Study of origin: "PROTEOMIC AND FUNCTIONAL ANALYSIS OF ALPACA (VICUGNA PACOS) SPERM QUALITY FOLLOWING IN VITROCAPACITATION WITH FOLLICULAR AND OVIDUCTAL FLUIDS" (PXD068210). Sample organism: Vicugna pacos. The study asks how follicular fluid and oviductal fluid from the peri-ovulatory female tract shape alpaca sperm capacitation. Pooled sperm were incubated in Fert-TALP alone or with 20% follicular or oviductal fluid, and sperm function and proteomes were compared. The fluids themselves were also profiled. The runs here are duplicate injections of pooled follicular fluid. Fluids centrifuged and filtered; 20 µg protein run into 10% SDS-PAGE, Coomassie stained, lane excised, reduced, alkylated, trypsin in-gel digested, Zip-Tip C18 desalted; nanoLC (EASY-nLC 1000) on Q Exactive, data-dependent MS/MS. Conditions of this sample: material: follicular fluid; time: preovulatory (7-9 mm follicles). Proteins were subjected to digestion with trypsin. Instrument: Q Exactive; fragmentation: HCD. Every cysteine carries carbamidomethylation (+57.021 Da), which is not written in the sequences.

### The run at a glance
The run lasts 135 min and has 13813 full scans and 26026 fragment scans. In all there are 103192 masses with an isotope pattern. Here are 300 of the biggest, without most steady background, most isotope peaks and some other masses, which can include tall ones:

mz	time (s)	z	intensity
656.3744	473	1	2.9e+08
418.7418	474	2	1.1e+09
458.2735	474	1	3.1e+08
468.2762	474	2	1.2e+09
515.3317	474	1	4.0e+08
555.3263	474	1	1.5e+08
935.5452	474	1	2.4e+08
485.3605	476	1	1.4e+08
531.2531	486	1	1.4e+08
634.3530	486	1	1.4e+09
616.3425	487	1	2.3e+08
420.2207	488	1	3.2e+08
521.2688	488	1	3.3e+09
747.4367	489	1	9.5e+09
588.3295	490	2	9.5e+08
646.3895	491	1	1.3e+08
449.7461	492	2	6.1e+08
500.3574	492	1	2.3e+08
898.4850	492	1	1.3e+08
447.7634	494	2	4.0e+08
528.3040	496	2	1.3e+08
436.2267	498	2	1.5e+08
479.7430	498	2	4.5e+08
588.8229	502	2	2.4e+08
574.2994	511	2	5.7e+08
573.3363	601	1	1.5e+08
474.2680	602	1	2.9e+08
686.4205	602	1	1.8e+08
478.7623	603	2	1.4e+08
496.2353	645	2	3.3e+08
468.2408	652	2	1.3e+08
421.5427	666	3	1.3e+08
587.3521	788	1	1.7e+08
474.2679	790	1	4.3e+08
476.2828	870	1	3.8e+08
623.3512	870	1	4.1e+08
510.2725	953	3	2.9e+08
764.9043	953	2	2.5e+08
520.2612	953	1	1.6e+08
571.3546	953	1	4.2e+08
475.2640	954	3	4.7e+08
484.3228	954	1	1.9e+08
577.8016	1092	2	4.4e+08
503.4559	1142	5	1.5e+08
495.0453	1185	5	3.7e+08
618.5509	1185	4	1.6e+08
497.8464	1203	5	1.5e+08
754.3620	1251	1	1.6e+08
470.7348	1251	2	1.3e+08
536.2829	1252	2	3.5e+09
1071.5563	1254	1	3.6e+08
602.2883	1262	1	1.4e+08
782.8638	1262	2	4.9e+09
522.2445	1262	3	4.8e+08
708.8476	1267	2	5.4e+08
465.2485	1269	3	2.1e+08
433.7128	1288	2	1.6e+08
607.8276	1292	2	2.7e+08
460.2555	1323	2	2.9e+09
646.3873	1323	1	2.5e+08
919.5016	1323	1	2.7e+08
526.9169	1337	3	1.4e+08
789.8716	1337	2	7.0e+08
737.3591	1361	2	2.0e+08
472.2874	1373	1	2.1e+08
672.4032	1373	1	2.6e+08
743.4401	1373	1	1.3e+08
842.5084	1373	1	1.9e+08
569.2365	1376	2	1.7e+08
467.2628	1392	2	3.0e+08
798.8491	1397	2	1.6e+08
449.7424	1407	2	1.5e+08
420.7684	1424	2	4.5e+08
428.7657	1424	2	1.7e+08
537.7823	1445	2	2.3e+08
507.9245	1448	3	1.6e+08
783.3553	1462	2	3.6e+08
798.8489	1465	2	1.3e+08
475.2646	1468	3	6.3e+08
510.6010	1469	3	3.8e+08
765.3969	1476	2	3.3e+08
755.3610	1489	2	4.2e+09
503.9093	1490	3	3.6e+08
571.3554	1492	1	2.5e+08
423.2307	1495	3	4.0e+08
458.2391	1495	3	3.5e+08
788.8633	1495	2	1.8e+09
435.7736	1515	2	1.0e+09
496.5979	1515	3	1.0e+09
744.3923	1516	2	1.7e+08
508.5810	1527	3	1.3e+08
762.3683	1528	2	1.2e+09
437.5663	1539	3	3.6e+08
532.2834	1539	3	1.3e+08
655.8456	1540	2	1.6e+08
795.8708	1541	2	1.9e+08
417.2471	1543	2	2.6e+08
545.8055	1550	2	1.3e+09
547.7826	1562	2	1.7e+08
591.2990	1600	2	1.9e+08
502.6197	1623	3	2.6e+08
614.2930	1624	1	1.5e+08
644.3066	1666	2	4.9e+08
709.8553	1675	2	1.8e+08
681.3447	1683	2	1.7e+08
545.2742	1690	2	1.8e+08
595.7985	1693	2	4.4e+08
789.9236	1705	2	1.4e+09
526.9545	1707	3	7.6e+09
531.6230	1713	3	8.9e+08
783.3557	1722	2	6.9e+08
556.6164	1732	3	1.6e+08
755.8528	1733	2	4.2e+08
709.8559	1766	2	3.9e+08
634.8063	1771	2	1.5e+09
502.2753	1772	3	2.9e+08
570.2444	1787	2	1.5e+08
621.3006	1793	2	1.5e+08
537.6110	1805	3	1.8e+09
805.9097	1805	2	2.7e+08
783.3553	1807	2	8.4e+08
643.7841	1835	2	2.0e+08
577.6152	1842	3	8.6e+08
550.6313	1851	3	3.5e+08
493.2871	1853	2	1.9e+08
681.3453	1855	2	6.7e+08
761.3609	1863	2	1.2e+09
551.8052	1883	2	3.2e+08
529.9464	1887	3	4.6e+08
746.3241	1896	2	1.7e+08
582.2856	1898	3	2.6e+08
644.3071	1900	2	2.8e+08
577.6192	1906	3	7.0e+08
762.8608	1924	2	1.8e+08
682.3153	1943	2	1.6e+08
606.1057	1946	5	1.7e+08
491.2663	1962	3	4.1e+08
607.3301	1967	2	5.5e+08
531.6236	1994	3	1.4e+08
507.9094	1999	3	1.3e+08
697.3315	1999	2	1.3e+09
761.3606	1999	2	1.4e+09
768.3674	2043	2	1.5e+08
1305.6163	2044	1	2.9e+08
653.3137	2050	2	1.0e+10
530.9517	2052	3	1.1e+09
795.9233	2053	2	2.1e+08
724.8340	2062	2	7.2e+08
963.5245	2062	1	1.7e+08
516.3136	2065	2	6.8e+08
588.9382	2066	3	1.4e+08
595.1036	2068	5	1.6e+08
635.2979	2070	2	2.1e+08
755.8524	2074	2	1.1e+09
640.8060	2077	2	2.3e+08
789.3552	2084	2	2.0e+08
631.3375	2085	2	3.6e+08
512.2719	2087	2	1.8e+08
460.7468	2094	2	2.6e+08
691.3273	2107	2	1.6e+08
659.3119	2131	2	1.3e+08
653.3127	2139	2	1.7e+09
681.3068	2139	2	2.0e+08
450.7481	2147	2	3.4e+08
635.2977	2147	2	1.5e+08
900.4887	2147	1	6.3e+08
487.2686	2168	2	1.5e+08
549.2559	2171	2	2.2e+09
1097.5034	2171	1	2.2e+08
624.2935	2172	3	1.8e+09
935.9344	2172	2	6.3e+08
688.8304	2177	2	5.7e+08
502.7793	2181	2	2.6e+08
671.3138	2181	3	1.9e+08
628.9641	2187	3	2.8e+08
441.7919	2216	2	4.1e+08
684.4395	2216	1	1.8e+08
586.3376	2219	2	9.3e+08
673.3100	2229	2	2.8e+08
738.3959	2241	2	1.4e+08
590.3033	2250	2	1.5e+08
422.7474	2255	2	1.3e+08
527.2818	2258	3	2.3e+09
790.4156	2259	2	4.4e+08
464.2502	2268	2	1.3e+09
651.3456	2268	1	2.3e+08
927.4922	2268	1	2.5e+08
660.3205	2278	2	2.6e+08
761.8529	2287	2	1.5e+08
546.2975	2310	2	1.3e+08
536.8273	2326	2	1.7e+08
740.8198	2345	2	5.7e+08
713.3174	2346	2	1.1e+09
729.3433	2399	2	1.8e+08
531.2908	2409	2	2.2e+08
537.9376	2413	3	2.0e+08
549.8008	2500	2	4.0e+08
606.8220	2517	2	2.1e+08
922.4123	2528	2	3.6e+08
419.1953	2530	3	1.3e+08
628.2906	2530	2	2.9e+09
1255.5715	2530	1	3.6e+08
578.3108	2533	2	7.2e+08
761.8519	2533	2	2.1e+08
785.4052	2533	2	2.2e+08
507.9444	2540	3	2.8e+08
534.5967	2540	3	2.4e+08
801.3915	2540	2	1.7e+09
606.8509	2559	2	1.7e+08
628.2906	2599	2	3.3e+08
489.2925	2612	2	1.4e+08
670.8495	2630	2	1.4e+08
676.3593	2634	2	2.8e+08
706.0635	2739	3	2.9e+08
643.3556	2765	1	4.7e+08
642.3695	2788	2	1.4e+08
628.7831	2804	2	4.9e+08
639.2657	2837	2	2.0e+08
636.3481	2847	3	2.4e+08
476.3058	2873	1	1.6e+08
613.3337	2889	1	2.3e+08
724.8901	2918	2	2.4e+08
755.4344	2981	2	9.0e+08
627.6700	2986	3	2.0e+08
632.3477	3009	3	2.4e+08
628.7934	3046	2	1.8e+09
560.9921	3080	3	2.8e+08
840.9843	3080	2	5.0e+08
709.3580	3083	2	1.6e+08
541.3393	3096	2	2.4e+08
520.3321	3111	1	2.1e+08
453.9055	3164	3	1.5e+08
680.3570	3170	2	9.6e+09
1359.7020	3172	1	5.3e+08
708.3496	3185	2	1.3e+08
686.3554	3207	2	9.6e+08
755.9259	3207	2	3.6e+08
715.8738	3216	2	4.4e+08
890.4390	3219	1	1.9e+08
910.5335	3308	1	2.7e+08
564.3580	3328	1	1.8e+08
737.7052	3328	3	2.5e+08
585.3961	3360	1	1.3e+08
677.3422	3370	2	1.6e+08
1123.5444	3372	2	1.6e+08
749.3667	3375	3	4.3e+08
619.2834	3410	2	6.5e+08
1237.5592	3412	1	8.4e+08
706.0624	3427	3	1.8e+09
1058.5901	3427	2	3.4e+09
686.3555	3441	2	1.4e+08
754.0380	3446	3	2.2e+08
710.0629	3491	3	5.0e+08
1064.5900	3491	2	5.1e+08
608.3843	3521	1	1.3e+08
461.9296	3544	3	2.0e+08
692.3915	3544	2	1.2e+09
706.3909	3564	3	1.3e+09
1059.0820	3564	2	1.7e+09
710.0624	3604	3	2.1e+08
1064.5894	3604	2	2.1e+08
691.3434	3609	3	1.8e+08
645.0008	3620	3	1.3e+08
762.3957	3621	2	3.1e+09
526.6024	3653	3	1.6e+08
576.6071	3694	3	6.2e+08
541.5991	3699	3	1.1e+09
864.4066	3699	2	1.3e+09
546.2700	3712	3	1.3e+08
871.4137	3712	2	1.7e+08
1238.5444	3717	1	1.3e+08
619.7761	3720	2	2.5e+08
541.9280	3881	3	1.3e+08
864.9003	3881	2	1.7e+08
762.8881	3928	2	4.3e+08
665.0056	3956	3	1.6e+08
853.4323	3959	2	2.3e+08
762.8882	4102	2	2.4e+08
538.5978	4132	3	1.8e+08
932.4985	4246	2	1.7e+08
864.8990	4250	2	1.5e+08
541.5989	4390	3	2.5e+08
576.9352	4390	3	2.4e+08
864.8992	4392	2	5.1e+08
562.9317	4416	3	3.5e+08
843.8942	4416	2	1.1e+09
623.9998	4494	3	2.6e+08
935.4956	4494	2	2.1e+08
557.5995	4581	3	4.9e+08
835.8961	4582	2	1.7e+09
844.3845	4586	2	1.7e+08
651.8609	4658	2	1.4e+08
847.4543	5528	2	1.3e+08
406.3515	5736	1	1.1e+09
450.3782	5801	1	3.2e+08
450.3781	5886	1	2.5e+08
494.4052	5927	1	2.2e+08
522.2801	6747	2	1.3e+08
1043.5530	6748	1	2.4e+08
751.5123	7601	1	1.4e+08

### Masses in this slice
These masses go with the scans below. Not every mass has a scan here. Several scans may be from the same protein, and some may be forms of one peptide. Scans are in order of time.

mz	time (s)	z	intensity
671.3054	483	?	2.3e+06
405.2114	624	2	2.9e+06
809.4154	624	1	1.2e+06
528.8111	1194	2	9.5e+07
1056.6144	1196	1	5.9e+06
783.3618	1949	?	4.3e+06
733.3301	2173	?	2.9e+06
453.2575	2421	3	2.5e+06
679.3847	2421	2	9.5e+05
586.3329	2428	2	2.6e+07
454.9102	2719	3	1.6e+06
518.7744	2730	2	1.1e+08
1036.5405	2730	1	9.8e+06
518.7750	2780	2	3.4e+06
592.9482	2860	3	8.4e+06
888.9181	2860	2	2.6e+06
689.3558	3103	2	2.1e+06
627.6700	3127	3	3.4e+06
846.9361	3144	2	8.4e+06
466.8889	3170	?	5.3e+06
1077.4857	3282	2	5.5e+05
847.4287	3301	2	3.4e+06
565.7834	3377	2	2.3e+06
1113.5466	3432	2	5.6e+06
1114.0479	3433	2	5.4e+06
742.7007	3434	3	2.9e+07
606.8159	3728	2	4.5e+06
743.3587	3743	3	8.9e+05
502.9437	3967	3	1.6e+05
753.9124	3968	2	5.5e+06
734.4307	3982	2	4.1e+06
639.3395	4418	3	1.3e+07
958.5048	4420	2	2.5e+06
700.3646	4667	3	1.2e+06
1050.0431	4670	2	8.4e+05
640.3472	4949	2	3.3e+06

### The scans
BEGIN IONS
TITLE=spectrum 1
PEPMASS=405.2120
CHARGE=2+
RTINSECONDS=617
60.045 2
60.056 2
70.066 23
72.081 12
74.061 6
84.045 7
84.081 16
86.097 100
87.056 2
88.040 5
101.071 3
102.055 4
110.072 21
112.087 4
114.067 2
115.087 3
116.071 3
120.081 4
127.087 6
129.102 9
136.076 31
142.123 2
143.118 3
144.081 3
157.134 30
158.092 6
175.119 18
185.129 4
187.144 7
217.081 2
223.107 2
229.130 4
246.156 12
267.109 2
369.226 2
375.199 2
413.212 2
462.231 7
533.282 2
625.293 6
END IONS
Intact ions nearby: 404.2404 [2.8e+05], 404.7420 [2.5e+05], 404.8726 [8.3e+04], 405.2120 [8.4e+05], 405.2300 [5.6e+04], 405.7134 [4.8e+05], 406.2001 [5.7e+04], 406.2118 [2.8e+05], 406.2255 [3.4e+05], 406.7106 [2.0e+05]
Annotated peaks: 175.119 (y1 +R); 246.156 (y2 +A); 375.199 (y3 +Q[Deamidated]); 462.231 (y4 +S); 625.293 (y5 +Y); 185.129 (b2 +AL); 158.092 (y1-NH3); 229.130 (y2-NH3); 223.107 (y4-NH3²⁺); 157.134 (a2); 217.081 (internal SQ[Deamidated]); 60.045 (S immonium); 86.097 (L/I immonium); 112.087 (R-NH3 immonium); 136.076 (Y immonium)
First choice: ALYSQ[Deamidated]AR
Estimated probability: 0.99
From: Inter-alpha-trypsin inhibitor heavy chain H2 (ITIH2, A0A6I9IIY0)

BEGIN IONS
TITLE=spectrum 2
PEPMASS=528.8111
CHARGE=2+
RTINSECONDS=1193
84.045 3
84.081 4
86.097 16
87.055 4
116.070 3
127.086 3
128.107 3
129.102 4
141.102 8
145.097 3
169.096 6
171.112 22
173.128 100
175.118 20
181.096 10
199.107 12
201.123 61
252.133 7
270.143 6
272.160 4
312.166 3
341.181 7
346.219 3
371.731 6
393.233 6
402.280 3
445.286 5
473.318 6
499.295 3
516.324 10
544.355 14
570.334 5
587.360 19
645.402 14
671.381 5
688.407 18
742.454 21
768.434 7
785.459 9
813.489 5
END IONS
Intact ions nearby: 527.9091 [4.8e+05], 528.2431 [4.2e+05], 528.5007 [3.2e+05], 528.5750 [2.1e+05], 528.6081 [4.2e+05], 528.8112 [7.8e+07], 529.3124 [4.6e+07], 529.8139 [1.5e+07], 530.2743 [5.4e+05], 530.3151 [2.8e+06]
Annotated peaks: 175.118 (y1 +R); 346.219 (y2 +K[Carbamyl]); 445.286 (y3 +V); 516.324 (y4 +A); 587.360 (y5 +A); 688.407 (y6 +T); 785.459 (y7 +P); 393.233 (y7²⁺); 201.123 (b2 +SL); 272.160 (b3 +A); 499.295 (y4-NH3); 570.334 (y5-NH3); 671.381 (y6-NH3); 768.434 (y7-NH3); 173.128 (a2); 141.102 (internal AP-CO); 169.096 (internal AP); 171.112 (internal AV); 181.096 (internal PT-H2O); 199.107 (internal PT); 252.133 (internal APT-H2O); 270.143 (internal APT); 341.181 (internal APTA); 86.097 (L/I immonium)
First choice: SLAPTAAVK[Carbamyl]R
Estimated probability: 0.90
From: Inter-alpha-trypsin inhibitor heavy chain H2 (ITIH2, A0A6I9IIY0)

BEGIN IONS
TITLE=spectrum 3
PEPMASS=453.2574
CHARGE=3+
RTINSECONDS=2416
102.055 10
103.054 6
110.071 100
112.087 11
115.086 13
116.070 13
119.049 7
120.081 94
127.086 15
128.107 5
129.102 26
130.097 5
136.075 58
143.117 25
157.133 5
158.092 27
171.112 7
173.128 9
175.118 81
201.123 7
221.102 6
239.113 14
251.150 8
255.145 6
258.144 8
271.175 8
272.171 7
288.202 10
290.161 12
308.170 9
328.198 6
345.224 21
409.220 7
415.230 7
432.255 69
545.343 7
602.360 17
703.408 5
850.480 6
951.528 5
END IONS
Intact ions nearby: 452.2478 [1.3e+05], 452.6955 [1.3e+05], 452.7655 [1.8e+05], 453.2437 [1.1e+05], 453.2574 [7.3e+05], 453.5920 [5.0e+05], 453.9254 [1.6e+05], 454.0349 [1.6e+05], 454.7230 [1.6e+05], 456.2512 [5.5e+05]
Annotated peaks: 175.118 (y1 +R); 288.202 (y2 +L); 345.224 (y3 +G); 432.255 (y4 +S); 545.343 (y5 +L); 602.360 (y6 +G); 703.408 (y7 +T); 850.480 (y8 +F); 951.528 (y9 +T); 158.092 (y1-NH3); 271.175 (y2-NH3); 328.198 (y3-NH3); 415.230 (y4-NH3); 129.102 (a2); 143.117 (internal GL-CO); 171.112 (internal GL); 173.128 (internal LS-CO); 201.123 (internal LS); 221.102 (internal HT-H2O); 239.113 (internal HT); 251.150 (internal LH); 258.144 (internal GLS); 308.170 (internal GLH); 409.220 (internal GLHT); 110.071 (H immonium); 112.087 (R-NH3 immonium); 120.081 (F immonium)
First choice: VGLHTFTGLSGLR
Estimated probability: 0.99
From: Insulin-like growth factor-binding protein complex acid labile subunit (IGFALS, A0ABM5BQ20)

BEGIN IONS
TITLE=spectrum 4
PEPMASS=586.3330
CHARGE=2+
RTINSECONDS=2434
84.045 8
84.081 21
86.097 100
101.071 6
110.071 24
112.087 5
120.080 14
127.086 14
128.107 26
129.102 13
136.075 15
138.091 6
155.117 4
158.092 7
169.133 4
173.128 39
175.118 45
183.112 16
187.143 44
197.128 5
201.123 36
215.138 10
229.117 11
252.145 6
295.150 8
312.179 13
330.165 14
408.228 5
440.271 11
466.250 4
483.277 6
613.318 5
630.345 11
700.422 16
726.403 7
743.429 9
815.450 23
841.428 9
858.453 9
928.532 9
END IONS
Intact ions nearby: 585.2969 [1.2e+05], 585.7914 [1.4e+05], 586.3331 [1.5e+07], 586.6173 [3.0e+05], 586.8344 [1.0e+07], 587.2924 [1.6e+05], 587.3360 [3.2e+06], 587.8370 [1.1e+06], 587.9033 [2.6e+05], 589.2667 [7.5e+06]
Annotated peaks: 175.118 (y1 +R); 312.179 (y2 +H); 483.277 (y3 +K[Carbamyl]); 630.345 (y4 +F); 743.429 (y5 +L); 858.453 (y6 +D); 201.123 (b2 +VT); 158.092 (y1-NH3); 295.150 (y2-NH3); 466.250 (y3-NH3); 613.318 (y4-NH3); 726.403 (y5-NH3); 841.428 (y6-NH3); 183.112 (b2-H2O); 173.128 (a2); 187.143 (internal TI-CO); 197.128 (internal TI-H2O); 215.138 (internal TI); 229.117 (internal ID); 330.165 (internal TID); 86.097 (L/I immonium); 110.071 (H immonium); 112.087 (R-NH3 immonium); 120.080 (F immonium)
First choice: VTIDLFK[Carbamyl]HR
Estimated probability: 0.90
From: Heparin cofactor 2 (SERPIND1, A0A6J0B1D2)

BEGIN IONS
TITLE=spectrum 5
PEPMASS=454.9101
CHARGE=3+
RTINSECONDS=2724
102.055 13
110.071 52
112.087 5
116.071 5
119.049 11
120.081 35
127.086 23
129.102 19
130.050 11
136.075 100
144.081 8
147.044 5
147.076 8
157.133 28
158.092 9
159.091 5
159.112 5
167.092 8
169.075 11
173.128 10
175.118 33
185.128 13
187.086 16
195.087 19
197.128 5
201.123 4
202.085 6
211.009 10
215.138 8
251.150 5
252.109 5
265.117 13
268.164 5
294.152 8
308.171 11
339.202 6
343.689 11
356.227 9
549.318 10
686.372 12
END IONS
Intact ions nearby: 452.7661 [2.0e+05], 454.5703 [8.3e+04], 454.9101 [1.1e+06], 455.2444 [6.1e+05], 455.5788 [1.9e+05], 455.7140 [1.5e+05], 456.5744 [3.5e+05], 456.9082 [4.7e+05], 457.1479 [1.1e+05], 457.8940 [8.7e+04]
Annotated peaks: 175.118 (y1 +R); 549.318 (y4 +NLF); 686.372 (y5 +H); 343.689 (y5²⁺); 158.092 (y1-NH3); 265.117 (a2); 157.133 (internal LA-CO); 173.128 (internal TV-CO); 185.128 (internal LA); 201.123 (internal TV); 252.109 (internal HN); 102.055 (E immonium); 110.071 (H immonium); 112.087 (R-NH3 immonium); 120.081 (F immonium); 136.075 (Y immonium)
First choice: YELATVHNLFR
Estimated probability: 0.90
From: Heparin cofactor 2 (SERPIND1, A0A6J0B1D2)

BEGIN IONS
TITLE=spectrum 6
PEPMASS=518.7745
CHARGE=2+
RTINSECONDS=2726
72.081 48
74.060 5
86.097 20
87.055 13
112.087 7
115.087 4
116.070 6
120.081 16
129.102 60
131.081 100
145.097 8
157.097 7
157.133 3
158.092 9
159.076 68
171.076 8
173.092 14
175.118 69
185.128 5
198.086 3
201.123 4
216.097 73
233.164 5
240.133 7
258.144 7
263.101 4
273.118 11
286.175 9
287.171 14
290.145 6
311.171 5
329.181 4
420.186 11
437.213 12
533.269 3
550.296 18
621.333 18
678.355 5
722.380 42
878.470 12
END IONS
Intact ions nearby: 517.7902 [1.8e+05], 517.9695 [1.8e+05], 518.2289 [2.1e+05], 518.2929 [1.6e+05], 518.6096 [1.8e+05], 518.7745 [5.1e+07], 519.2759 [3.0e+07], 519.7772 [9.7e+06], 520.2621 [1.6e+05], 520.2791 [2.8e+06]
Annotated peaks: 175.118 (y1 +R); 290.145 (y2 +D); 437.213 (y3 +F); 550.296 (y4 +L); 621.333 (y5 +A); 311.171 (y5²⁺); 722.380 (y6 +T); 878.470 (y8 +GV); 159.076 (b2 +SA); 216.097 (b3 +G); 158.092 (y1-NH3); 273.118 (y2-NH3); 420.186 (y3-NH3); 533.269 (y4-NH3); 198.086 (b3-H2O); 131.081 (a2); 129.102 (internal GV-CO); 145.097 (internal TA-CO); 157.097 (internal GV); 157.133 (internal AL-CO); 173.092 (internal TA); 185.128 (internal AL); 201.123 (internal VT); 240.133 (internal GVT-H2O); 258.144 (internal GVT); 263.101 (internal FD); 286.175 (internal TAL); 329.181 (internal AGVT); 72.081 (V immonium); 74.060 (T immonium); 86.097 (L/I immonium); 112.087 (R-NH3 immonium); 120.081 (F immonium)
First choice: SAGVTALFDR
Estimated probability: 0.99
From: Heparin cofactor 2 (SERPIND1, A0A6J0B1D2)

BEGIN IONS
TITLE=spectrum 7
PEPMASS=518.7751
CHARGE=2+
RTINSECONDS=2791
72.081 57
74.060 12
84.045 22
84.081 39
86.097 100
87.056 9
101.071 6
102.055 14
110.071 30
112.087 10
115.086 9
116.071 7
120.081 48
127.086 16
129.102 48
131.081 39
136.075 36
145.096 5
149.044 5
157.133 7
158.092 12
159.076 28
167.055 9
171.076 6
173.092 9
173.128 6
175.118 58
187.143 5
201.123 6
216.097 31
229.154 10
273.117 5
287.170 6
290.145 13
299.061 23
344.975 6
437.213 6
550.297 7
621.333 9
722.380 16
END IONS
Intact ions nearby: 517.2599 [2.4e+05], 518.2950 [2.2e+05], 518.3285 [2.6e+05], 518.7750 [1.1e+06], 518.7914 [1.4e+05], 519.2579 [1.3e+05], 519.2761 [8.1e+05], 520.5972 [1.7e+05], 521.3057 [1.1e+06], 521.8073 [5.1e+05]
The same precursor as scan 6. Recurring here: scan 6's b2, b3, y1, y2, y3, y4, y5 and y6.
Annotated peaks: 175.118 (y1 +R); 290.145 (y2 +D); 437.213 (y3 +F); 550.297 (y4 +L); 621.333 (y5 +A); 722.380 (y6 +T); 159.076 (b2 +SA); 216.097 (b3 +G); 158.092 (y1-NH3); 273.117 (y2-NH3); 131.081 (a2); 145.096 (internal TA-CO); 173.092 (internal TA); 173.128 (internal VT-CO); 201.123 (internal VT); 72.081 (V immonium); 74.060 (T immonium); 86.097 (L/I immonium); 112.087 (R-NH3 immonium); 120.081 (F immonium)
First choice: SAGVTALFDR
Estimated probability: 0.99
From: Heparin cofactor 2 (SERPIND1, A0A6J0B1D2)

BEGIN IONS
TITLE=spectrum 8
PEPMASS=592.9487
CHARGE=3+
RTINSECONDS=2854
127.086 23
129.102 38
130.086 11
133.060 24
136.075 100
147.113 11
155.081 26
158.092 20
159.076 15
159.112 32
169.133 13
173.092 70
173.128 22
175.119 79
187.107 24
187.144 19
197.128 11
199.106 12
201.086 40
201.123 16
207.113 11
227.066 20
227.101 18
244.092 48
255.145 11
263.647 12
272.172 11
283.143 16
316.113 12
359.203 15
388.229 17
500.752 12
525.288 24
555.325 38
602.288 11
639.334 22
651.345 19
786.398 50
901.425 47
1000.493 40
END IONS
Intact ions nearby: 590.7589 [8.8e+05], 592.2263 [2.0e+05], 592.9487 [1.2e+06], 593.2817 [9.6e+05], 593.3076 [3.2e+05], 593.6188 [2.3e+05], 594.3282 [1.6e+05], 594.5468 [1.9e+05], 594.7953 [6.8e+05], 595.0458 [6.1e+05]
Annotated peaks: 175.119 (y1 +R); 388.229 (y3 +NV); 525.288 (y4 +H); 639.334 (y5 +N); 786.398 (y6 +F); 901.425 (y7 +D); 1000.493 (y8 +V); 500.752 (y8²⁺); 201.086 (b2 +AE); 316.113 (b3 +D); 158.092 (y1-NH3); 173.092 (a2); 159.112 (internal SV-CO); 187.107 (internal SV); 244.092 (internal DQ)
First choice: AEDQFSVVDFNHNVR
Estimated probability: 0.99
From: Inter-alpha-trypsin inhibitor heavy chain H2 (ITIH2, A0A6I9IIY0)

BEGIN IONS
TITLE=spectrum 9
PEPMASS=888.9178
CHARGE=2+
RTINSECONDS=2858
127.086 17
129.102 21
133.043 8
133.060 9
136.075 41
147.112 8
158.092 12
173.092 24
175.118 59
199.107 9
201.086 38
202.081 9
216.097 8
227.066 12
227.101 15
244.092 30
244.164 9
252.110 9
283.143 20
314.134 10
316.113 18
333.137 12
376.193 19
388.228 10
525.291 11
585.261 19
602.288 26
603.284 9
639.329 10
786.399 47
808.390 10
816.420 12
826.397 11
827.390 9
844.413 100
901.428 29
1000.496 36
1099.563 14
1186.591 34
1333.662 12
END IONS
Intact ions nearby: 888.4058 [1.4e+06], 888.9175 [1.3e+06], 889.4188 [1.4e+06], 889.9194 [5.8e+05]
The same neutral mass as scan 8, in a different charge state and at about the same time. The peaks in common include scan 8's b3, y1, y3, y4, y5, y6, y7 and y8.
Annotated peaks: 175.118 (y1 +R); 388.228 (y3 +NV); 525.291 (y4 +H); 639.329 (y5 +N); 786.399 (y6 +F); 901.428 (y7 +D); 1000.496 (y8 +V); 1099.563 (y9 +V); 1186.591 (y10 +S); 1333.662 (y11 +F); 201.086 (b2 +AE); 316.113 (b3 +D); 158.092 (y1-NH3); 173.092 (a2); 216.097 (internal DQ-CO); 244.092 (internal DQ); 252.110 (internal NH)
First choice: AEDQFSVVDFNHNVR
Estimated probability: 0.99
From: Inter-alpha-trypsin inhibitor heavy chain H2 (ITIH2, A0A6I9IIY0)

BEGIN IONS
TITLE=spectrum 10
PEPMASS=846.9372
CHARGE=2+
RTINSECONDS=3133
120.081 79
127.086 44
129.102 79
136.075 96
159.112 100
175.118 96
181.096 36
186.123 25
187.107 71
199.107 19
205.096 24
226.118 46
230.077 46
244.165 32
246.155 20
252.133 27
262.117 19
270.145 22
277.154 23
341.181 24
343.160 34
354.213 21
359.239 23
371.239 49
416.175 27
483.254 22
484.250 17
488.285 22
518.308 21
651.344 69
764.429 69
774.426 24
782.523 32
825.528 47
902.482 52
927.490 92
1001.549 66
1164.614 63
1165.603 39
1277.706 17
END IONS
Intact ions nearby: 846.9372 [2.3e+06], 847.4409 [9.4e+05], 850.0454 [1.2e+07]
Annotated peaks: 175.118 (y1 +R); 371.239 (y3 +PV); 518.308 (y4 +F); 774.426 (y6 +QQ); 902.482 (y7 +Q); 1001.549 (y8 +V); 1164.614 (y9 +Y); 1277.706 (y10 +L); 187.107 (b2 +SV); 416.175 (b4 +ND); 354.213 (y3-NH3); 159.112 (a2); 230.077 (internal ND); 277.154 (internal LY); 343.160 (internal NDL); 484.250 (internal VQQQ); 120.081 (F immonium); 136.075 (Y immonium)
First choice: SVNDLYVQQQFPVR
Estimated probability: 0.99
From: Heparin cofactor 2 (SERPIND1, A0A6J0B1D2)

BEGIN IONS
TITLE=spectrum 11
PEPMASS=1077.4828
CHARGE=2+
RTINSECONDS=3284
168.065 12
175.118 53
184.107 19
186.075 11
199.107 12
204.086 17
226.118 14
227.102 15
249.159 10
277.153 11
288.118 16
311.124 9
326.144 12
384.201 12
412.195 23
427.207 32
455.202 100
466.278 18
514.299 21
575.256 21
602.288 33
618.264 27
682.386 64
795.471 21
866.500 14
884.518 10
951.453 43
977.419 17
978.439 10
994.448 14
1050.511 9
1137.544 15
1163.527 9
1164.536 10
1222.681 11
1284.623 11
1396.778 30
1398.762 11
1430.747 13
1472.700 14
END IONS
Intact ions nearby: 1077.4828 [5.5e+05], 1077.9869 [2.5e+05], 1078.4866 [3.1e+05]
Annotated peaks: -
First choice: no peptide assigned

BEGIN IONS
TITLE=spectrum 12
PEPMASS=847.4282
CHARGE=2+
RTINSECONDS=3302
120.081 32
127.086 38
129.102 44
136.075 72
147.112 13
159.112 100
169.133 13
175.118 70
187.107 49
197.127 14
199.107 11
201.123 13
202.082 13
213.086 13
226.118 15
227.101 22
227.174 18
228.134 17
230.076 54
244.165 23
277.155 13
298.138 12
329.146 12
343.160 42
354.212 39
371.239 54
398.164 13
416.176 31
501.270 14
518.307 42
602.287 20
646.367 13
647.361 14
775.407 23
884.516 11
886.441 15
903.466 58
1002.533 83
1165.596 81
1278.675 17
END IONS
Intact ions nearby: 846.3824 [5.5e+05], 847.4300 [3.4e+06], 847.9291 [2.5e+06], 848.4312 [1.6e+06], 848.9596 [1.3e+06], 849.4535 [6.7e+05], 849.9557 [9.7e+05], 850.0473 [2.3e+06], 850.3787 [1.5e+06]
Compared with scan 10, this peptide measures about 0.98 Da heavier. Recurring here: that scan's b2, b4, y1, y3 and y4. Shifted by that mass: that scan's y6 to 775.407, y7 to 903.466, y8 to 1002.533, y9 to 1165.596, y10 to 1278.675.
Annotated peaks: 175.118 (y1 +R); 371.239 (y3 +PV); 518.307 (y4 +F); 646.367 (y5 +Q); 775.407 (y6 +Q[Deamidated]); 903.466 (y7 +Q); 1002.533 (y8 +V); 1165.596 (y9 +Y); 1278.675 (y10 +L); 187.107 (b2 +SV); 416.176 (b4 +ND); 354.212 (y3-NH3); 886.441 (y7-NH3); 398.164 (b4-H2O); 159.112 (a2); 169.133 (internal PV-CO); 197.127 (internal PV); 202.082 (internal ND-CO); 228.134 (internal VQ); 230.076 (internal ND); 277.155 (internal LY); 329.146 (internal VND); 343.160 (internal NDL); 120.081 (F immonium); 136.075 (Y immonium)
First choice: SVNDLYVQQ[Deamidated]QFPVR
Estimated probability: 0.75
Lower-ranked matches: SVNDLYVQQQ[Deamidated]FPVR [0.20]
From: Heparin cofactor 2 (SERPIND1, A0A6J0B1D2)

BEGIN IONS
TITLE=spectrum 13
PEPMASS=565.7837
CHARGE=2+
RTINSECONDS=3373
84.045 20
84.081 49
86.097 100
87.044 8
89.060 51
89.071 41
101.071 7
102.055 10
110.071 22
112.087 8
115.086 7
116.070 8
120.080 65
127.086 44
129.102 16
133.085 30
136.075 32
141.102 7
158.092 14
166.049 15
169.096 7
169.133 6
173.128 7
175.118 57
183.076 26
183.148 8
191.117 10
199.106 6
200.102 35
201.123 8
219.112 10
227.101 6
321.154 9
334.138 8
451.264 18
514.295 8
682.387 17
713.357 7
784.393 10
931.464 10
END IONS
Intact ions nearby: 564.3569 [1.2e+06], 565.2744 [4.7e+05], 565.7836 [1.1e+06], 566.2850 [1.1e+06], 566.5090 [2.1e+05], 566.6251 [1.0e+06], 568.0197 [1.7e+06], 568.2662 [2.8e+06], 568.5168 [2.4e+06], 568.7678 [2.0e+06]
Annotated peaks: 175.118 (y1 +R); 451.264 (y3 +LY); 713.357 (y5 +FD); 784.393 (y6 +A); 931.464 (y7 +F); 200.102 (b2 +AQ); 158.092 (y1-NH3); 321.154 (y2-NH3); 183.076 (b2-NH3); 191.117 (internal FA-CO); 219.112 (internal FA); 334.138 (internal AFD); 84.045 (Q-NH3 immonium); 86.097 (L/I immonium); 101.071 (Q immonium); 112.087 (R-NH3 immonium); 120.080 (F immonium); 136.075 (Y immonium)
First choice: AQFAFDLYR
Estimated probability: 0.99
From: Heparin cofactor 2 (SERPIND1, A0A6J0B1D2)

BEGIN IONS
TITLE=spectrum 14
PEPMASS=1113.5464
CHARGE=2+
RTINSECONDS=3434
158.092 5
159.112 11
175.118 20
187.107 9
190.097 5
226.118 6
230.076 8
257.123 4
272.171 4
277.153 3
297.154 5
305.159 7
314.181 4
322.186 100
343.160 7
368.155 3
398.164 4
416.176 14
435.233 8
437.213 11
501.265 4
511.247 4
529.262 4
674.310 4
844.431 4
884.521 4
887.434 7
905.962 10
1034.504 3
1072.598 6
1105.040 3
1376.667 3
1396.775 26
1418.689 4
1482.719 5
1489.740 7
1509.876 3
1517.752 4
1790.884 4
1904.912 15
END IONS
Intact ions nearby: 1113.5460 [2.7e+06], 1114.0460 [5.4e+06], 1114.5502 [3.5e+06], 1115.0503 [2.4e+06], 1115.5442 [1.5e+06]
Against scan 10, this peptide measures about 533.22 Da heavier. The peaks in common include that scan's b2, b4 and y1.
Annotated peaks: 175.118 (y1 +R); 322.186 (y2 +F); 437.213 (y3 +D); 905.962 (y14²⁺); 187.107 (b2 +SV); 416.176 (b4 +ND); 529.262 (b5 +L); 1904.912 (b16); 158.092 (y1-NH3); 305.159 (y2-NH3); 887.434 (y7-NH3); 1034.504 (y8-NH3); 1517.752 (y12-NH3); 398.164 (b4-H2O); 511.247 (b5-H2O); 674.310 (b6-H2O); 159.112 (a2); 501.265 (a5); 1105.040 (precursor-NH3²⁺); 230.076 (internal ND); 257.123 (internal QQ); 277.153 (internal LY); 343.160 (internal NDL)
First choice: SVNDLYVQQQFPVRDDFR
Estimated probability: 0.90
From: Heparin cofactor 2 (SERPIND1, A0A6J0B1D2)

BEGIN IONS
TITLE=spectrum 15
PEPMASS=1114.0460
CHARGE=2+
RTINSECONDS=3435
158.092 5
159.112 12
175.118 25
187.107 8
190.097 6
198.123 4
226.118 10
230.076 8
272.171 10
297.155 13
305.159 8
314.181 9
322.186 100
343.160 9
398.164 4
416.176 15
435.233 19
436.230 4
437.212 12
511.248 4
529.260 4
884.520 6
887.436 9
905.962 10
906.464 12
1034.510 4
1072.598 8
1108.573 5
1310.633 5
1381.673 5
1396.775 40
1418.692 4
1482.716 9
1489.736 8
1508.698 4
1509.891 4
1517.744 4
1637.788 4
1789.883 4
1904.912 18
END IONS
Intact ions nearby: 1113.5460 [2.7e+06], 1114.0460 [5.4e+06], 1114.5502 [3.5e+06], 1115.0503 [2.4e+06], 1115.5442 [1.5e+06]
Annotated peaks: 175.118 (y1 +R); 322.186 (y2 +F); 437.212 (y3 +D); 905.962 (y14²⁺); 187.107 (b2 +SV); 416.176 (b4 +ND); 529.260 (b5 +L); 1789.883 (b15); 1904.912 (b16 +D); 158.092 (y1-NH3); 305.159 (y2-NH3); 887.436 (y7-NH3); 1034.510 (y8-NH3); 1517.744 (y12-NH3); 398.164 (b4-H2O); 511.248 (b5-H2O); 159.112 (a2); 230.076 (internal ND); 343.160 (internal NDL); 906.464 (y14²⁺ M+1)
First choice: SVNDLYVQQQFPVRDDFR isolated at M+1
Estimated probability: 0.90
From: Heparin cofactor 2 (SERPIND1, A0A6J0B1D2)

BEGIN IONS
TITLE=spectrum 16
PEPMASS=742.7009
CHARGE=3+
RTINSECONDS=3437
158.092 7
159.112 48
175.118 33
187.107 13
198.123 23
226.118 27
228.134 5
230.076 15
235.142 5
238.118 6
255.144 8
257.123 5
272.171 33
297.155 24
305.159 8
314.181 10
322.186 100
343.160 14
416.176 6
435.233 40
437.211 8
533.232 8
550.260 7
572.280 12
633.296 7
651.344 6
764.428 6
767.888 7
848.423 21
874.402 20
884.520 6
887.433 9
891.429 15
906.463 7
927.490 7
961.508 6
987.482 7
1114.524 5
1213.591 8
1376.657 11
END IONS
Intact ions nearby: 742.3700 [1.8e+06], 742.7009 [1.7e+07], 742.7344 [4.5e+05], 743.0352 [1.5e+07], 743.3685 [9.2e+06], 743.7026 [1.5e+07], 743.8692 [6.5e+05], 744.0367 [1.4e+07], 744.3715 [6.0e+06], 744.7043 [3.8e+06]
The same neutral mass as scan 14, at another charge and at about the same time. Shared peaks include that scan's b2, b4, y1, y2 and y3.
Annotated peaks: 175.118 (y1 +R); 322.186 (y2 +F); 437.211 (y3 +D); 767.888 (y12²⁺); 187.107 (b2 +SV); 416.176 (b4 +ND); 158.092 (y1-NH3); 305.159 (y2-NH3); 887.433 (y7-NH3); 159.112 (a2); 343.160 (internal NDL)
First choice: SVNDLYVQQQFPVRDDFR
Estimated probability: 0.90
From: Heparin cofactor 2 (SERPIND1, A0A6J0B1D2)

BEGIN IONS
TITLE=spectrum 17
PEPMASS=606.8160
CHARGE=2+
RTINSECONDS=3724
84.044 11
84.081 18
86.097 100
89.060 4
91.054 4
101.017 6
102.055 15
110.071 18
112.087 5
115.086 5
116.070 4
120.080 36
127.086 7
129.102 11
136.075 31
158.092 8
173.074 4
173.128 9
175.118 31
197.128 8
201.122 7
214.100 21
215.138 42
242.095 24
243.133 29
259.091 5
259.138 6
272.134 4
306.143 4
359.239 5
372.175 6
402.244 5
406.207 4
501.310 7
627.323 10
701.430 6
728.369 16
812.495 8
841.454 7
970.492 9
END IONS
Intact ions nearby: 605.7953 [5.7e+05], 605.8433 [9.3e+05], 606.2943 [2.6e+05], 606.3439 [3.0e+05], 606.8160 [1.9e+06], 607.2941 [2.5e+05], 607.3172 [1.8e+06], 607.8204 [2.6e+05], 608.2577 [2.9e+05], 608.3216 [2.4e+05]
Annotated peaks: 175.118 (y1 +R); 627.323 (y5); 728.369 (y6 +T); 841.454 (y7 +I); 970.492 (y8 +E); 243.133 (b2 +LE); 372.175 (b3 +E); 158.092 (y1-NH3); 259.138 (y2-NH3); 406.207 (y3-NH3); 215.138 (a2); 259.091 (internal EE); 306.143 (internal TGF); 84.044 (E-H2O immonium); 86.097 (L/I immonium); 102.055 (E immonium); 112.087 (R-NH3 immonium); 120.080 (F immonium)
First choice: LEEITGFFTR
Estimated probability: 0.99
From: Sulfhydryl oxidase (QSOX1, A0A6J0ATI7)

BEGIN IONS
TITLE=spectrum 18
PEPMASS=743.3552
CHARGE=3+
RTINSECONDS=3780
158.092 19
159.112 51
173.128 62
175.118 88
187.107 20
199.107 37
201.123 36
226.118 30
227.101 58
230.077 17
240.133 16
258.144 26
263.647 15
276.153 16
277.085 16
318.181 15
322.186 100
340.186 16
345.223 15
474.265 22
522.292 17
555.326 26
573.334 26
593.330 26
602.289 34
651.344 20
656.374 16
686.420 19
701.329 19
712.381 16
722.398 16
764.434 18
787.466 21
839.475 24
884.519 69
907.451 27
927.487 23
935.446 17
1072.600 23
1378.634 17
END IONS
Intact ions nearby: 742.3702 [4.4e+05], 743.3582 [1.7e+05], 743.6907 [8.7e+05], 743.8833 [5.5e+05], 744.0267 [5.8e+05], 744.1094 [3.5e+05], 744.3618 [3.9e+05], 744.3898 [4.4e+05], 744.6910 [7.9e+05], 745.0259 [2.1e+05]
Annotated peaks: -
First choice: unidentified

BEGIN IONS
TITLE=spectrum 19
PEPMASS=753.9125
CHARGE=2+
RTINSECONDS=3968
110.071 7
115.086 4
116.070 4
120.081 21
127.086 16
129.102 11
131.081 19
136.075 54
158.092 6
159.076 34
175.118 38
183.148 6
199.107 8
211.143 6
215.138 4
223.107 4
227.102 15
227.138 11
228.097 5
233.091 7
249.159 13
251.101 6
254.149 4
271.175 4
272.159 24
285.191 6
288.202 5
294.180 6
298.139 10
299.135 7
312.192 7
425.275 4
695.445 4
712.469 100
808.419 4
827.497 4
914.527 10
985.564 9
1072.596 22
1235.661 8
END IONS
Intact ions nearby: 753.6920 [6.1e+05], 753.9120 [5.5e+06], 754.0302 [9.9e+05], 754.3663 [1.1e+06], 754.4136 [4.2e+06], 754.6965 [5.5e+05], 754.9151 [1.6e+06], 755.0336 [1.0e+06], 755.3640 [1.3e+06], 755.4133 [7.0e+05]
Annotated peaks: 175.118 (y1 +R); 288.202 (y2 +L); 712.469 (y6); 827.497 (y7 +D); 914.527 (y8 +S); 985.564 (y9 +A); 1072.596 (y10 +S); 1235.661 (y11 +Y); 159.076 (b2 +SA); 272.159 (b3 +L); 158.092 (y1-NH3); 271.175 (y2-NH3); 695.445 (y6-NH3); 254.149 (b3-H2O); 131.081 (a2); 183.148 (internal PL-CO); 211.143 (internal PL); 215.138 (internal LT); 223.107 (internal YS-CO); 233.091 (internal YS-H2O); 251.101 (internal YS); 294.180 (internal PLT-H2O); 312.192 (internal PLT); 425.275 (internal PLTL); 136.075 (Y immonium)
First choice: SALYSASDPLTLLR
Estimated probability: 0.99
From: Sulfhydryl oxidase (QSOX1, A0A6J0ATI7)

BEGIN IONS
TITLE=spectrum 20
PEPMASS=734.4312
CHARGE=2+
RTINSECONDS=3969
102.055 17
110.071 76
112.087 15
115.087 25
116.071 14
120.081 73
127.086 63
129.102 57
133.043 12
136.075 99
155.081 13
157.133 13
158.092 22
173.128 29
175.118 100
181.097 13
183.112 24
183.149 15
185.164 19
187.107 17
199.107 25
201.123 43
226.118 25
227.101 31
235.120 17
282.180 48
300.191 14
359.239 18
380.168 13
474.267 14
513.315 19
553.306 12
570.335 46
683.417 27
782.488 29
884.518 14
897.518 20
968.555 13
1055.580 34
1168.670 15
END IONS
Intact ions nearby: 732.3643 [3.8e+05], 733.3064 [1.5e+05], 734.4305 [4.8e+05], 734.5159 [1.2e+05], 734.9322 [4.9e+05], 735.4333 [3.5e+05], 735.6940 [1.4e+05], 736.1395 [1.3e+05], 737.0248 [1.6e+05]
Annotated peaks: 175.118 (y1 +R); 513.315 (y4 +PLQ); 570.335 (y5 +G); 683.417 (y6 +L); 782.488 (y7 +V); 897.518 (y8 +D); 968.555 (y9 +A); 1055.580 (y10 +S); 1168.670 (y11 +L); 201.123 (b2 +LS); 300.191 (b3 +V); 158.092 (y1-NH3); 553.306 (y5-NH3); 183.112 (b2-H2O); 282.180 (b3-H2O); 173.128 (a2); 127.086 (internal GP-CO); 155.081 (internal GP); 187.107 (internal SV); 112.087 (R-NH3 immonium)
First choice: LSVLSADVLGPLQR
Estimated probability: 0.99
From: Insulin-like growth factor-binding protein complex acid labile subunit (IGFALS, A0ABM5BQ20)

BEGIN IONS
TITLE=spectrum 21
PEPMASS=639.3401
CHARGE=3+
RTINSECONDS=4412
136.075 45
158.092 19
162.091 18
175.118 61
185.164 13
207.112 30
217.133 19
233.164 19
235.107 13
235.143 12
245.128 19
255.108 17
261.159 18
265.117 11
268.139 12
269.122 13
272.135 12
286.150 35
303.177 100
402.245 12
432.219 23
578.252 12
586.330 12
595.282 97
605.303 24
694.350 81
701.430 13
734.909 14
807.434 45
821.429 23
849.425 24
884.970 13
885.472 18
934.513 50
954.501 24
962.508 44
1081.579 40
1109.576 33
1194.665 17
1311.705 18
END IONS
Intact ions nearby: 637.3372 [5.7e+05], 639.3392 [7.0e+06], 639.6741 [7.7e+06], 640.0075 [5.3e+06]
Annotated peaks: 175.118 (y1 +R); 303.177 (y2 +Q); 432.219 (y3 +E); 595.282 (y4 +Y); 694.350 (y5 +V); 807.434 (y6 +L); 954.501 (y7 +F); 1311.705 (y10 +PFL); 884.970 (y14²⁺); 235.107 (b2 +FS); 605.303 (b5 +VDR); 849.425 (b7 +PF); 962.508 (b8 +L); 1109.576 (b9 +F); 158.092 (y1-NH3); 286.150 (y2-NH3); 578.252 (y4-NH3); 207.112 (a2); 821.429 (a7); 934.513 (a8); 1081.579 (a9); 217.133 (internal PF-CO); 233.164 (internal FL-CO); 245.128 (internal PF); 261.159 (internal FL); 272.135 (internal DR); 136.075 (Y immonium); 885.472 (y14²⁺ M+1)
First choice: FSVDRPFLFLVYEQR
Estimated probability: 0.99
From: Heparin cofactor 2 (SERPIND1, A0A6J0B1D2)

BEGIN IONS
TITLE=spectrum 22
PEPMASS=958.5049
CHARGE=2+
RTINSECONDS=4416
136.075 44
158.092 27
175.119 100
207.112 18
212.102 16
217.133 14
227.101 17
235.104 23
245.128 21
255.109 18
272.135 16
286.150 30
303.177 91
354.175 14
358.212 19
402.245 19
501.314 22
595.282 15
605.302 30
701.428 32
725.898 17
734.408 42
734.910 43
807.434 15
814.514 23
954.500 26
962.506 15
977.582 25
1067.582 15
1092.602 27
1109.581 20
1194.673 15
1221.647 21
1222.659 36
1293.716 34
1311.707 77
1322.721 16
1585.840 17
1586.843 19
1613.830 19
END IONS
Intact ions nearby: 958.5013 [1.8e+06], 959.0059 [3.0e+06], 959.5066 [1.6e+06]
The same neutral mass as scan 21, at another charge and at about the same time. The peaks in common include that scan's b8, b9, y1, y2, y4, y6, y7 and y10.
Annotated peaks: 175.119 (y1 +R); 303.177 (y2 +Q); 595.282 (y4 +YE); 807.434 (y6 +LV); 954.500 (y7 +F); 1067.582 (y8 +L); 1311.707 (y10 +PF); 734.408 (y11²⁺ +R); 235.104 (b2 +FS); 605.302 (b5 +VDR); 962.506 (b8 +PFL); 1109.581 (b9 +F); 1222.659 (b10 +L); 1613.830 (b13 +VYE); 158.092 (y1-NH3); 286.150 (y2-NH3); 725.898 (y11-NH3²⁺); 207.112 (a2); 1585.840 (a13); 217.133 (internal PF-CO); 245.128 (internal PF); 272.135 (internal DR); 358.212 (internal PFL); 136.075 (Y immonium); 734.910 (y11²⁺ M+1); 1586.843 (a13 M+1)
First choice: FSVDRPFLFLVYEQR
Estimated probability: 0.99
From: Heparin cofactor 2 (SERPIND1, A0A6J0B1D2)

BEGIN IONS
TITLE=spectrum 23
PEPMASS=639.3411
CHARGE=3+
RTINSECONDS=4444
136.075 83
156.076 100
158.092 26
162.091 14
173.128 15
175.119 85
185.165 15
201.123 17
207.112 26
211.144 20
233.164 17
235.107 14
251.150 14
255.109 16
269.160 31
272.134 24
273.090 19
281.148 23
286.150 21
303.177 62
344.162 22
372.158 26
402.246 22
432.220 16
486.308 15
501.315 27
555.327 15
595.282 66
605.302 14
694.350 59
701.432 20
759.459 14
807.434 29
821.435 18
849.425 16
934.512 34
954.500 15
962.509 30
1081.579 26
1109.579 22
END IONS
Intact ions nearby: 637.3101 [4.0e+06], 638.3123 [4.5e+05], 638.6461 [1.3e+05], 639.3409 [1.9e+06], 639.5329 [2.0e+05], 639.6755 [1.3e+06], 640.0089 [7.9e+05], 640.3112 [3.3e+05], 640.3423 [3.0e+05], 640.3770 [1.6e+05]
The same precursor as scan 21. Recurring here: scan 21's b9, y1, y2, y3, y4, y5, y6 and y7.
Annotated peaks: 175.119 (y1 +R); 303.177 (y2 +Q); 432.220 (y3 +E); 595.282 (y4 +Y); 694.350 (y5 +V); 807.434 (y6 +L); 954.500 (y7 +F); 235.107 (b2 +FS); 605.302 (b5 +VDR); 849.425 (b7 +PF); 962.509 (b8 +L); 1109.579 (b9 +F); 158.092 (y1-NH3); 286.150 (y2-NH3); 207.112 (a2); 934.512 (a8); 1081.579 (a9); 272.134 (internal DR); 136.075 (Y immonium)
First choice: FSVDRPFLFLVYEQR
Estimated probability: 0.99
From: Heparin cofactor 2 (SERPIND1, A0A6J0B1D2)

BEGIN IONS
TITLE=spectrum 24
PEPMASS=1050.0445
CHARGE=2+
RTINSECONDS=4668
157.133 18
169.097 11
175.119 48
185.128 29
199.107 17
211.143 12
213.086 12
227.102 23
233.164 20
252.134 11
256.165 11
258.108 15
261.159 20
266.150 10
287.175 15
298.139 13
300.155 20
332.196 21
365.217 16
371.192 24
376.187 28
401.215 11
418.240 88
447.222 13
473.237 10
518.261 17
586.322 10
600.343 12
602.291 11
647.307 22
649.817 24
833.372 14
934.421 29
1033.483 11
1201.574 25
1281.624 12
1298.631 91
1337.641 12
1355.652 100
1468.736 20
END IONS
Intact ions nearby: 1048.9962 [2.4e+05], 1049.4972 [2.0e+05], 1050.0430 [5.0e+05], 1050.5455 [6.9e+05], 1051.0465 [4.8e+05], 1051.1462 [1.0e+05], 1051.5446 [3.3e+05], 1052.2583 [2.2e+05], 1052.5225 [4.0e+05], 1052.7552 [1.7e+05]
Annotated peaks: 175.119 (y1 +R); 418.240 (y4 +SGV); 647.307 (y7 +GGD); 833.372 (y9 +GE); 934.421 (y10 +T); 1033.483 (y11 +V); 1201.574 (y13 +PA); 1298.631 (y14 +P); 649.817 (y14²⁺); 1355.652 (y15 +G); 1468.736 (y16 +L); 185.128 (b2 +AL); 332.196 (b3 +F); 401.215 (y4-NH3); 1337.641 (y15-H2O); 157.133 (a2); 169.097 (internal PA); 233.164 (internal LF-CO); 252.134 (internal GPP); 261.159 (internal LF); 266.150 (internal PPA); 300.155 (internal LDA); 365.217 (internal LGPP); 376.187 (internal FLD); 447.222 (internal FLDA)
First choice: ALFLDALGPPAVTGEGGDSGVR
Estimated probability: 0.99
From: Inhibin alpha chain (INHA, A0A6I9ICS2)

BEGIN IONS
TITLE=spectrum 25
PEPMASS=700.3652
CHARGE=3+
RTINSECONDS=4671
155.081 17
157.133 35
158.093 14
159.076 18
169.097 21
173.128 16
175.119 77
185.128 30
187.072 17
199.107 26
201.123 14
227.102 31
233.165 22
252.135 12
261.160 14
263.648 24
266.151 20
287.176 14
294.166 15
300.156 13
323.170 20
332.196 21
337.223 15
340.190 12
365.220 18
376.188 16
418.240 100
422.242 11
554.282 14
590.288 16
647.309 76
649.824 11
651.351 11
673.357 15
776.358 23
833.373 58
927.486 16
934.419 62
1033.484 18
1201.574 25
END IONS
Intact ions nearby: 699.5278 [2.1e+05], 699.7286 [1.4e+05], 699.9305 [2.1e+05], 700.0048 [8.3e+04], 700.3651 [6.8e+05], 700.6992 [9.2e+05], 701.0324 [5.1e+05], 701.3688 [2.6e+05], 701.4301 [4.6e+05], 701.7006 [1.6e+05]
Same neutral mass as scan 24, at another charge and at about the same time. Shared peaks include scan 24's y1, y4, y7, y9, y10, y11, y13 and y14²⁺.
Annotated peaks: 175.119 (y1 +R); 418.240 (y4 +SGV); 590.288 (y6 +GD); 647.309 (y7 +G); 776.358 (y8 +E); 833.373 (y9 +G); 934.419 (y10 +T); 1033.484 (y11 +V); 1201.574 (y13 +PA); 649.824 (y14²⁺ +P); 185.128 (b2 +AL); 332.196 (b3 +F); 158.093 (y1-NH3); 157.133 (a2); 155.081 (internal GP); 159.076 (internal TG); 169.097 (internal PA); 173.128 (internal VT-CO); 187.072 (internal DA); 201.123 (internal VT); 233.165 (internal LF-CO); 252.135 (internal GPP); 261.160 (internal LF); 266.151 (internal PPA); 300.156 (internal LDA); 323.170 (internal GPPA); 365.220 (internal LGPP); 376.188 (internal FLD)
First choice: ALFLDALGPPAVTGEGGDSGVR
Estimated probability: 0.99
From: Inhibin alpha chain (INHA, A0A6I9ICS2)

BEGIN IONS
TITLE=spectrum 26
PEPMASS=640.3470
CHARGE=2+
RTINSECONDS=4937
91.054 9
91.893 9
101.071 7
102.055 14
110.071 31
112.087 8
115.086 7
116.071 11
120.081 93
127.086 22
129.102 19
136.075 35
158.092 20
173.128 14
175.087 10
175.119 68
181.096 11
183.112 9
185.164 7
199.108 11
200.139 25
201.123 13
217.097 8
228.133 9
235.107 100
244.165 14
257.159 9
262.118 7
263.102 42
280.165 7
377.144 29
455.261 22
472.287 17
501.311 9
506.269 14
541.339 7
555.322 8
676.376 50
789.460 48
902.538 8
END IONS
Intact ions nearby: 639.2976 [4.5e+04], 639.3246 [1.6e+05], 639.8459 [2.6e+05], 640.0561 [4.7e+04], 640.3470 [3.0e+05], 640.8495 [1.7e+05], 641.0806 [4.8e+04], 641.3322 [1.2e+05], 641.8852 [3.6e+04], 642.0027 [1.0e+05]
Annotated peaks: 175.119 (y1 +R); 472.287 (y4 +PTV); 676.376 (y6 +GF); 789.460 (y7 +L); 902.538 (y8 +I); 263.102 (b2 +DF); 377.144 (b3 +N); 158.092 (y1-NH3); 257.159 (y2-NH3); 455.261 (y4-NH3); 235.107 (a2); 173.128 (internal TV-CO); 181.096 (internal PT-H2O); 183.112 (internal TV-H2O); 199.108 (internal PT); 200.139 (internal NI-CO); 201.123 (internal TV); 228.133 (internal NI); 262.118 (internal FN); 112.087 (R-NH3 immonium); 120.081 (F immonium)
First choice: DFNILGFPTVR isolated at M+1
Estimated probability: 0.99
From: Sulfhydryl oxidase (QSOX1, A0A6J0ATI7)

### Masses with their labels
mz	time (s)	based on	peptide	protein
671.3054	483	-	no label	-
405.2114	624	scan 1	ALYSQ[Deamidated]AR	ITIH2
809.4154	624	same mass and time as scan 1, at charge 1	ALYSQ[Deamidated]AR	ITIH2
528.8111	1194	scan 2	SLAPTAAVK[Carbamyl]R	ITIH2
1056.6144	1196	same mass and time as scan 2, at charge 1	SLAPTAAVK[Carbamyl]R	ITIH2
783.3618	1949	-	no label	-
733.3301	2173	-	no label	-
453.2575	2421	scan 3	VGLHTFTGLSGLR	IGFALS
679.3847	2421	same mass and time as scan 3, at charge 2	VGLHTFTGLSGLR	IGFALS
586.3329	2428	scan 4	VTIDLFK[Carbamyl]HR	SERPIND1
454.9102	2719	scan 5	YELATVHNLFR	SERPIND1
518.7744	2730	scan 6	SAGVTALFDR	SERPIND1
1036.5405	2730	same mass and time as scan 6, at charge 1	SAGVTALFDR	SERPIND1
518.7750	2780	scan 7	SAGVTALFDR	SERPIND1
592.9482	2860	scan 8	AEDQFSVVDFNHNVR	ITIH2
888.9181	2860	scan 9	AEDQFSVVDFNHNVR	ITIH2
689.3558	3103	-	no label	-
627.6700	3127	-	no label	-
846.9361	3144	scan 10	SVNDLYVQQQFPVR	SERPIND1
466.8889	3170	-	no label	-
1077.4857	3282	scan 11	no label	-
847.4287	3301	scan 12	SVNDLYVQQ[Deamidated]QFPVR (site uncertain)	SERPIND1
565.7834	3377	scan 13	AQFAFDLYR	SERPIND1
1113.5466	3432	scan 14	SVNDLYVQQQFPVRDDFR	SERPIND1
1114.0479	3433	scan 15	SVNDLYVQQQFPVRDDFR isolated at M+1	SERPIND1
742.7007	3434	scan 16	SVNDLYVQQQFPVRDDFR	SERPIND1
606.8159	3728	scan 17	LEEITGFFTR	QSOX1
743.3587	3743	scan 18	no label	-
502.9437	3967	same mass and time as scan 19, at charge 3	SALYSASDPLTLLR	QSOX1
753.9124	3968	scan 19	SALYSASDPLTLLR	QSOX1
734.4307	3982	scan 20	LSVLSADVLGPLQR	IGFALS
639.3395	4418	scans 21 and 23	FSVDRPFLFLVYEQR	SERPIND1
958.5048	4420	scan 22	FSVDRPFLFLVYEQR	SERPIND1
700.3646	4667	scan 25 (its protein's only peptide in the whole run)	ALFLDALGPPAVTGEGGDSGVR	INHA (rests on one peptide)
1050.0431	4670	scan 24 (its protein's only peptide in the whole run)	ALFLDALGPPAVTGEGGDSGVR	INHA (rests on one peptide)
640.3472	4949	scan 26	DFNILGFPTVR isolated at M+1	QSOX1

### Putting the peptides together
- Scans 1, 2, 8 and 9: 3 peptides of Inter-alpha-trypsin inhibitor heavy chain H2 (ITIH2, A0A6I9IIY0). These scans cover residues 140-146, 342-356 and 597-606 of its 946 residues.
- Scans 3 and 20: 2 peptides of Insulin-like growth factor-binding protein complex acid labile subunit (IGFALS, A0ABM5BQ20). These scans cover residues 438-450 and 507-520 of its 643 residues.
- Scans 4, 5, 6, 7, 10, 12, 13, 14, 15, 16, 21, 22 and 23: 7 peptides of Heparin cofactor 2 (SERPIND1, A0A6J0B1D2). These scans cover residues 123-131, 185-195, 212-229, 403-412, 424-432 and 461-475 of its 491 residues.
- Scans 17, 19 and 26: 3 peptides of Sulfhydryl oxidase (QSOX1, A0A6J0ATI7). These scans cover residues 32-45, 111-121 and 172-181 of its 745 residues.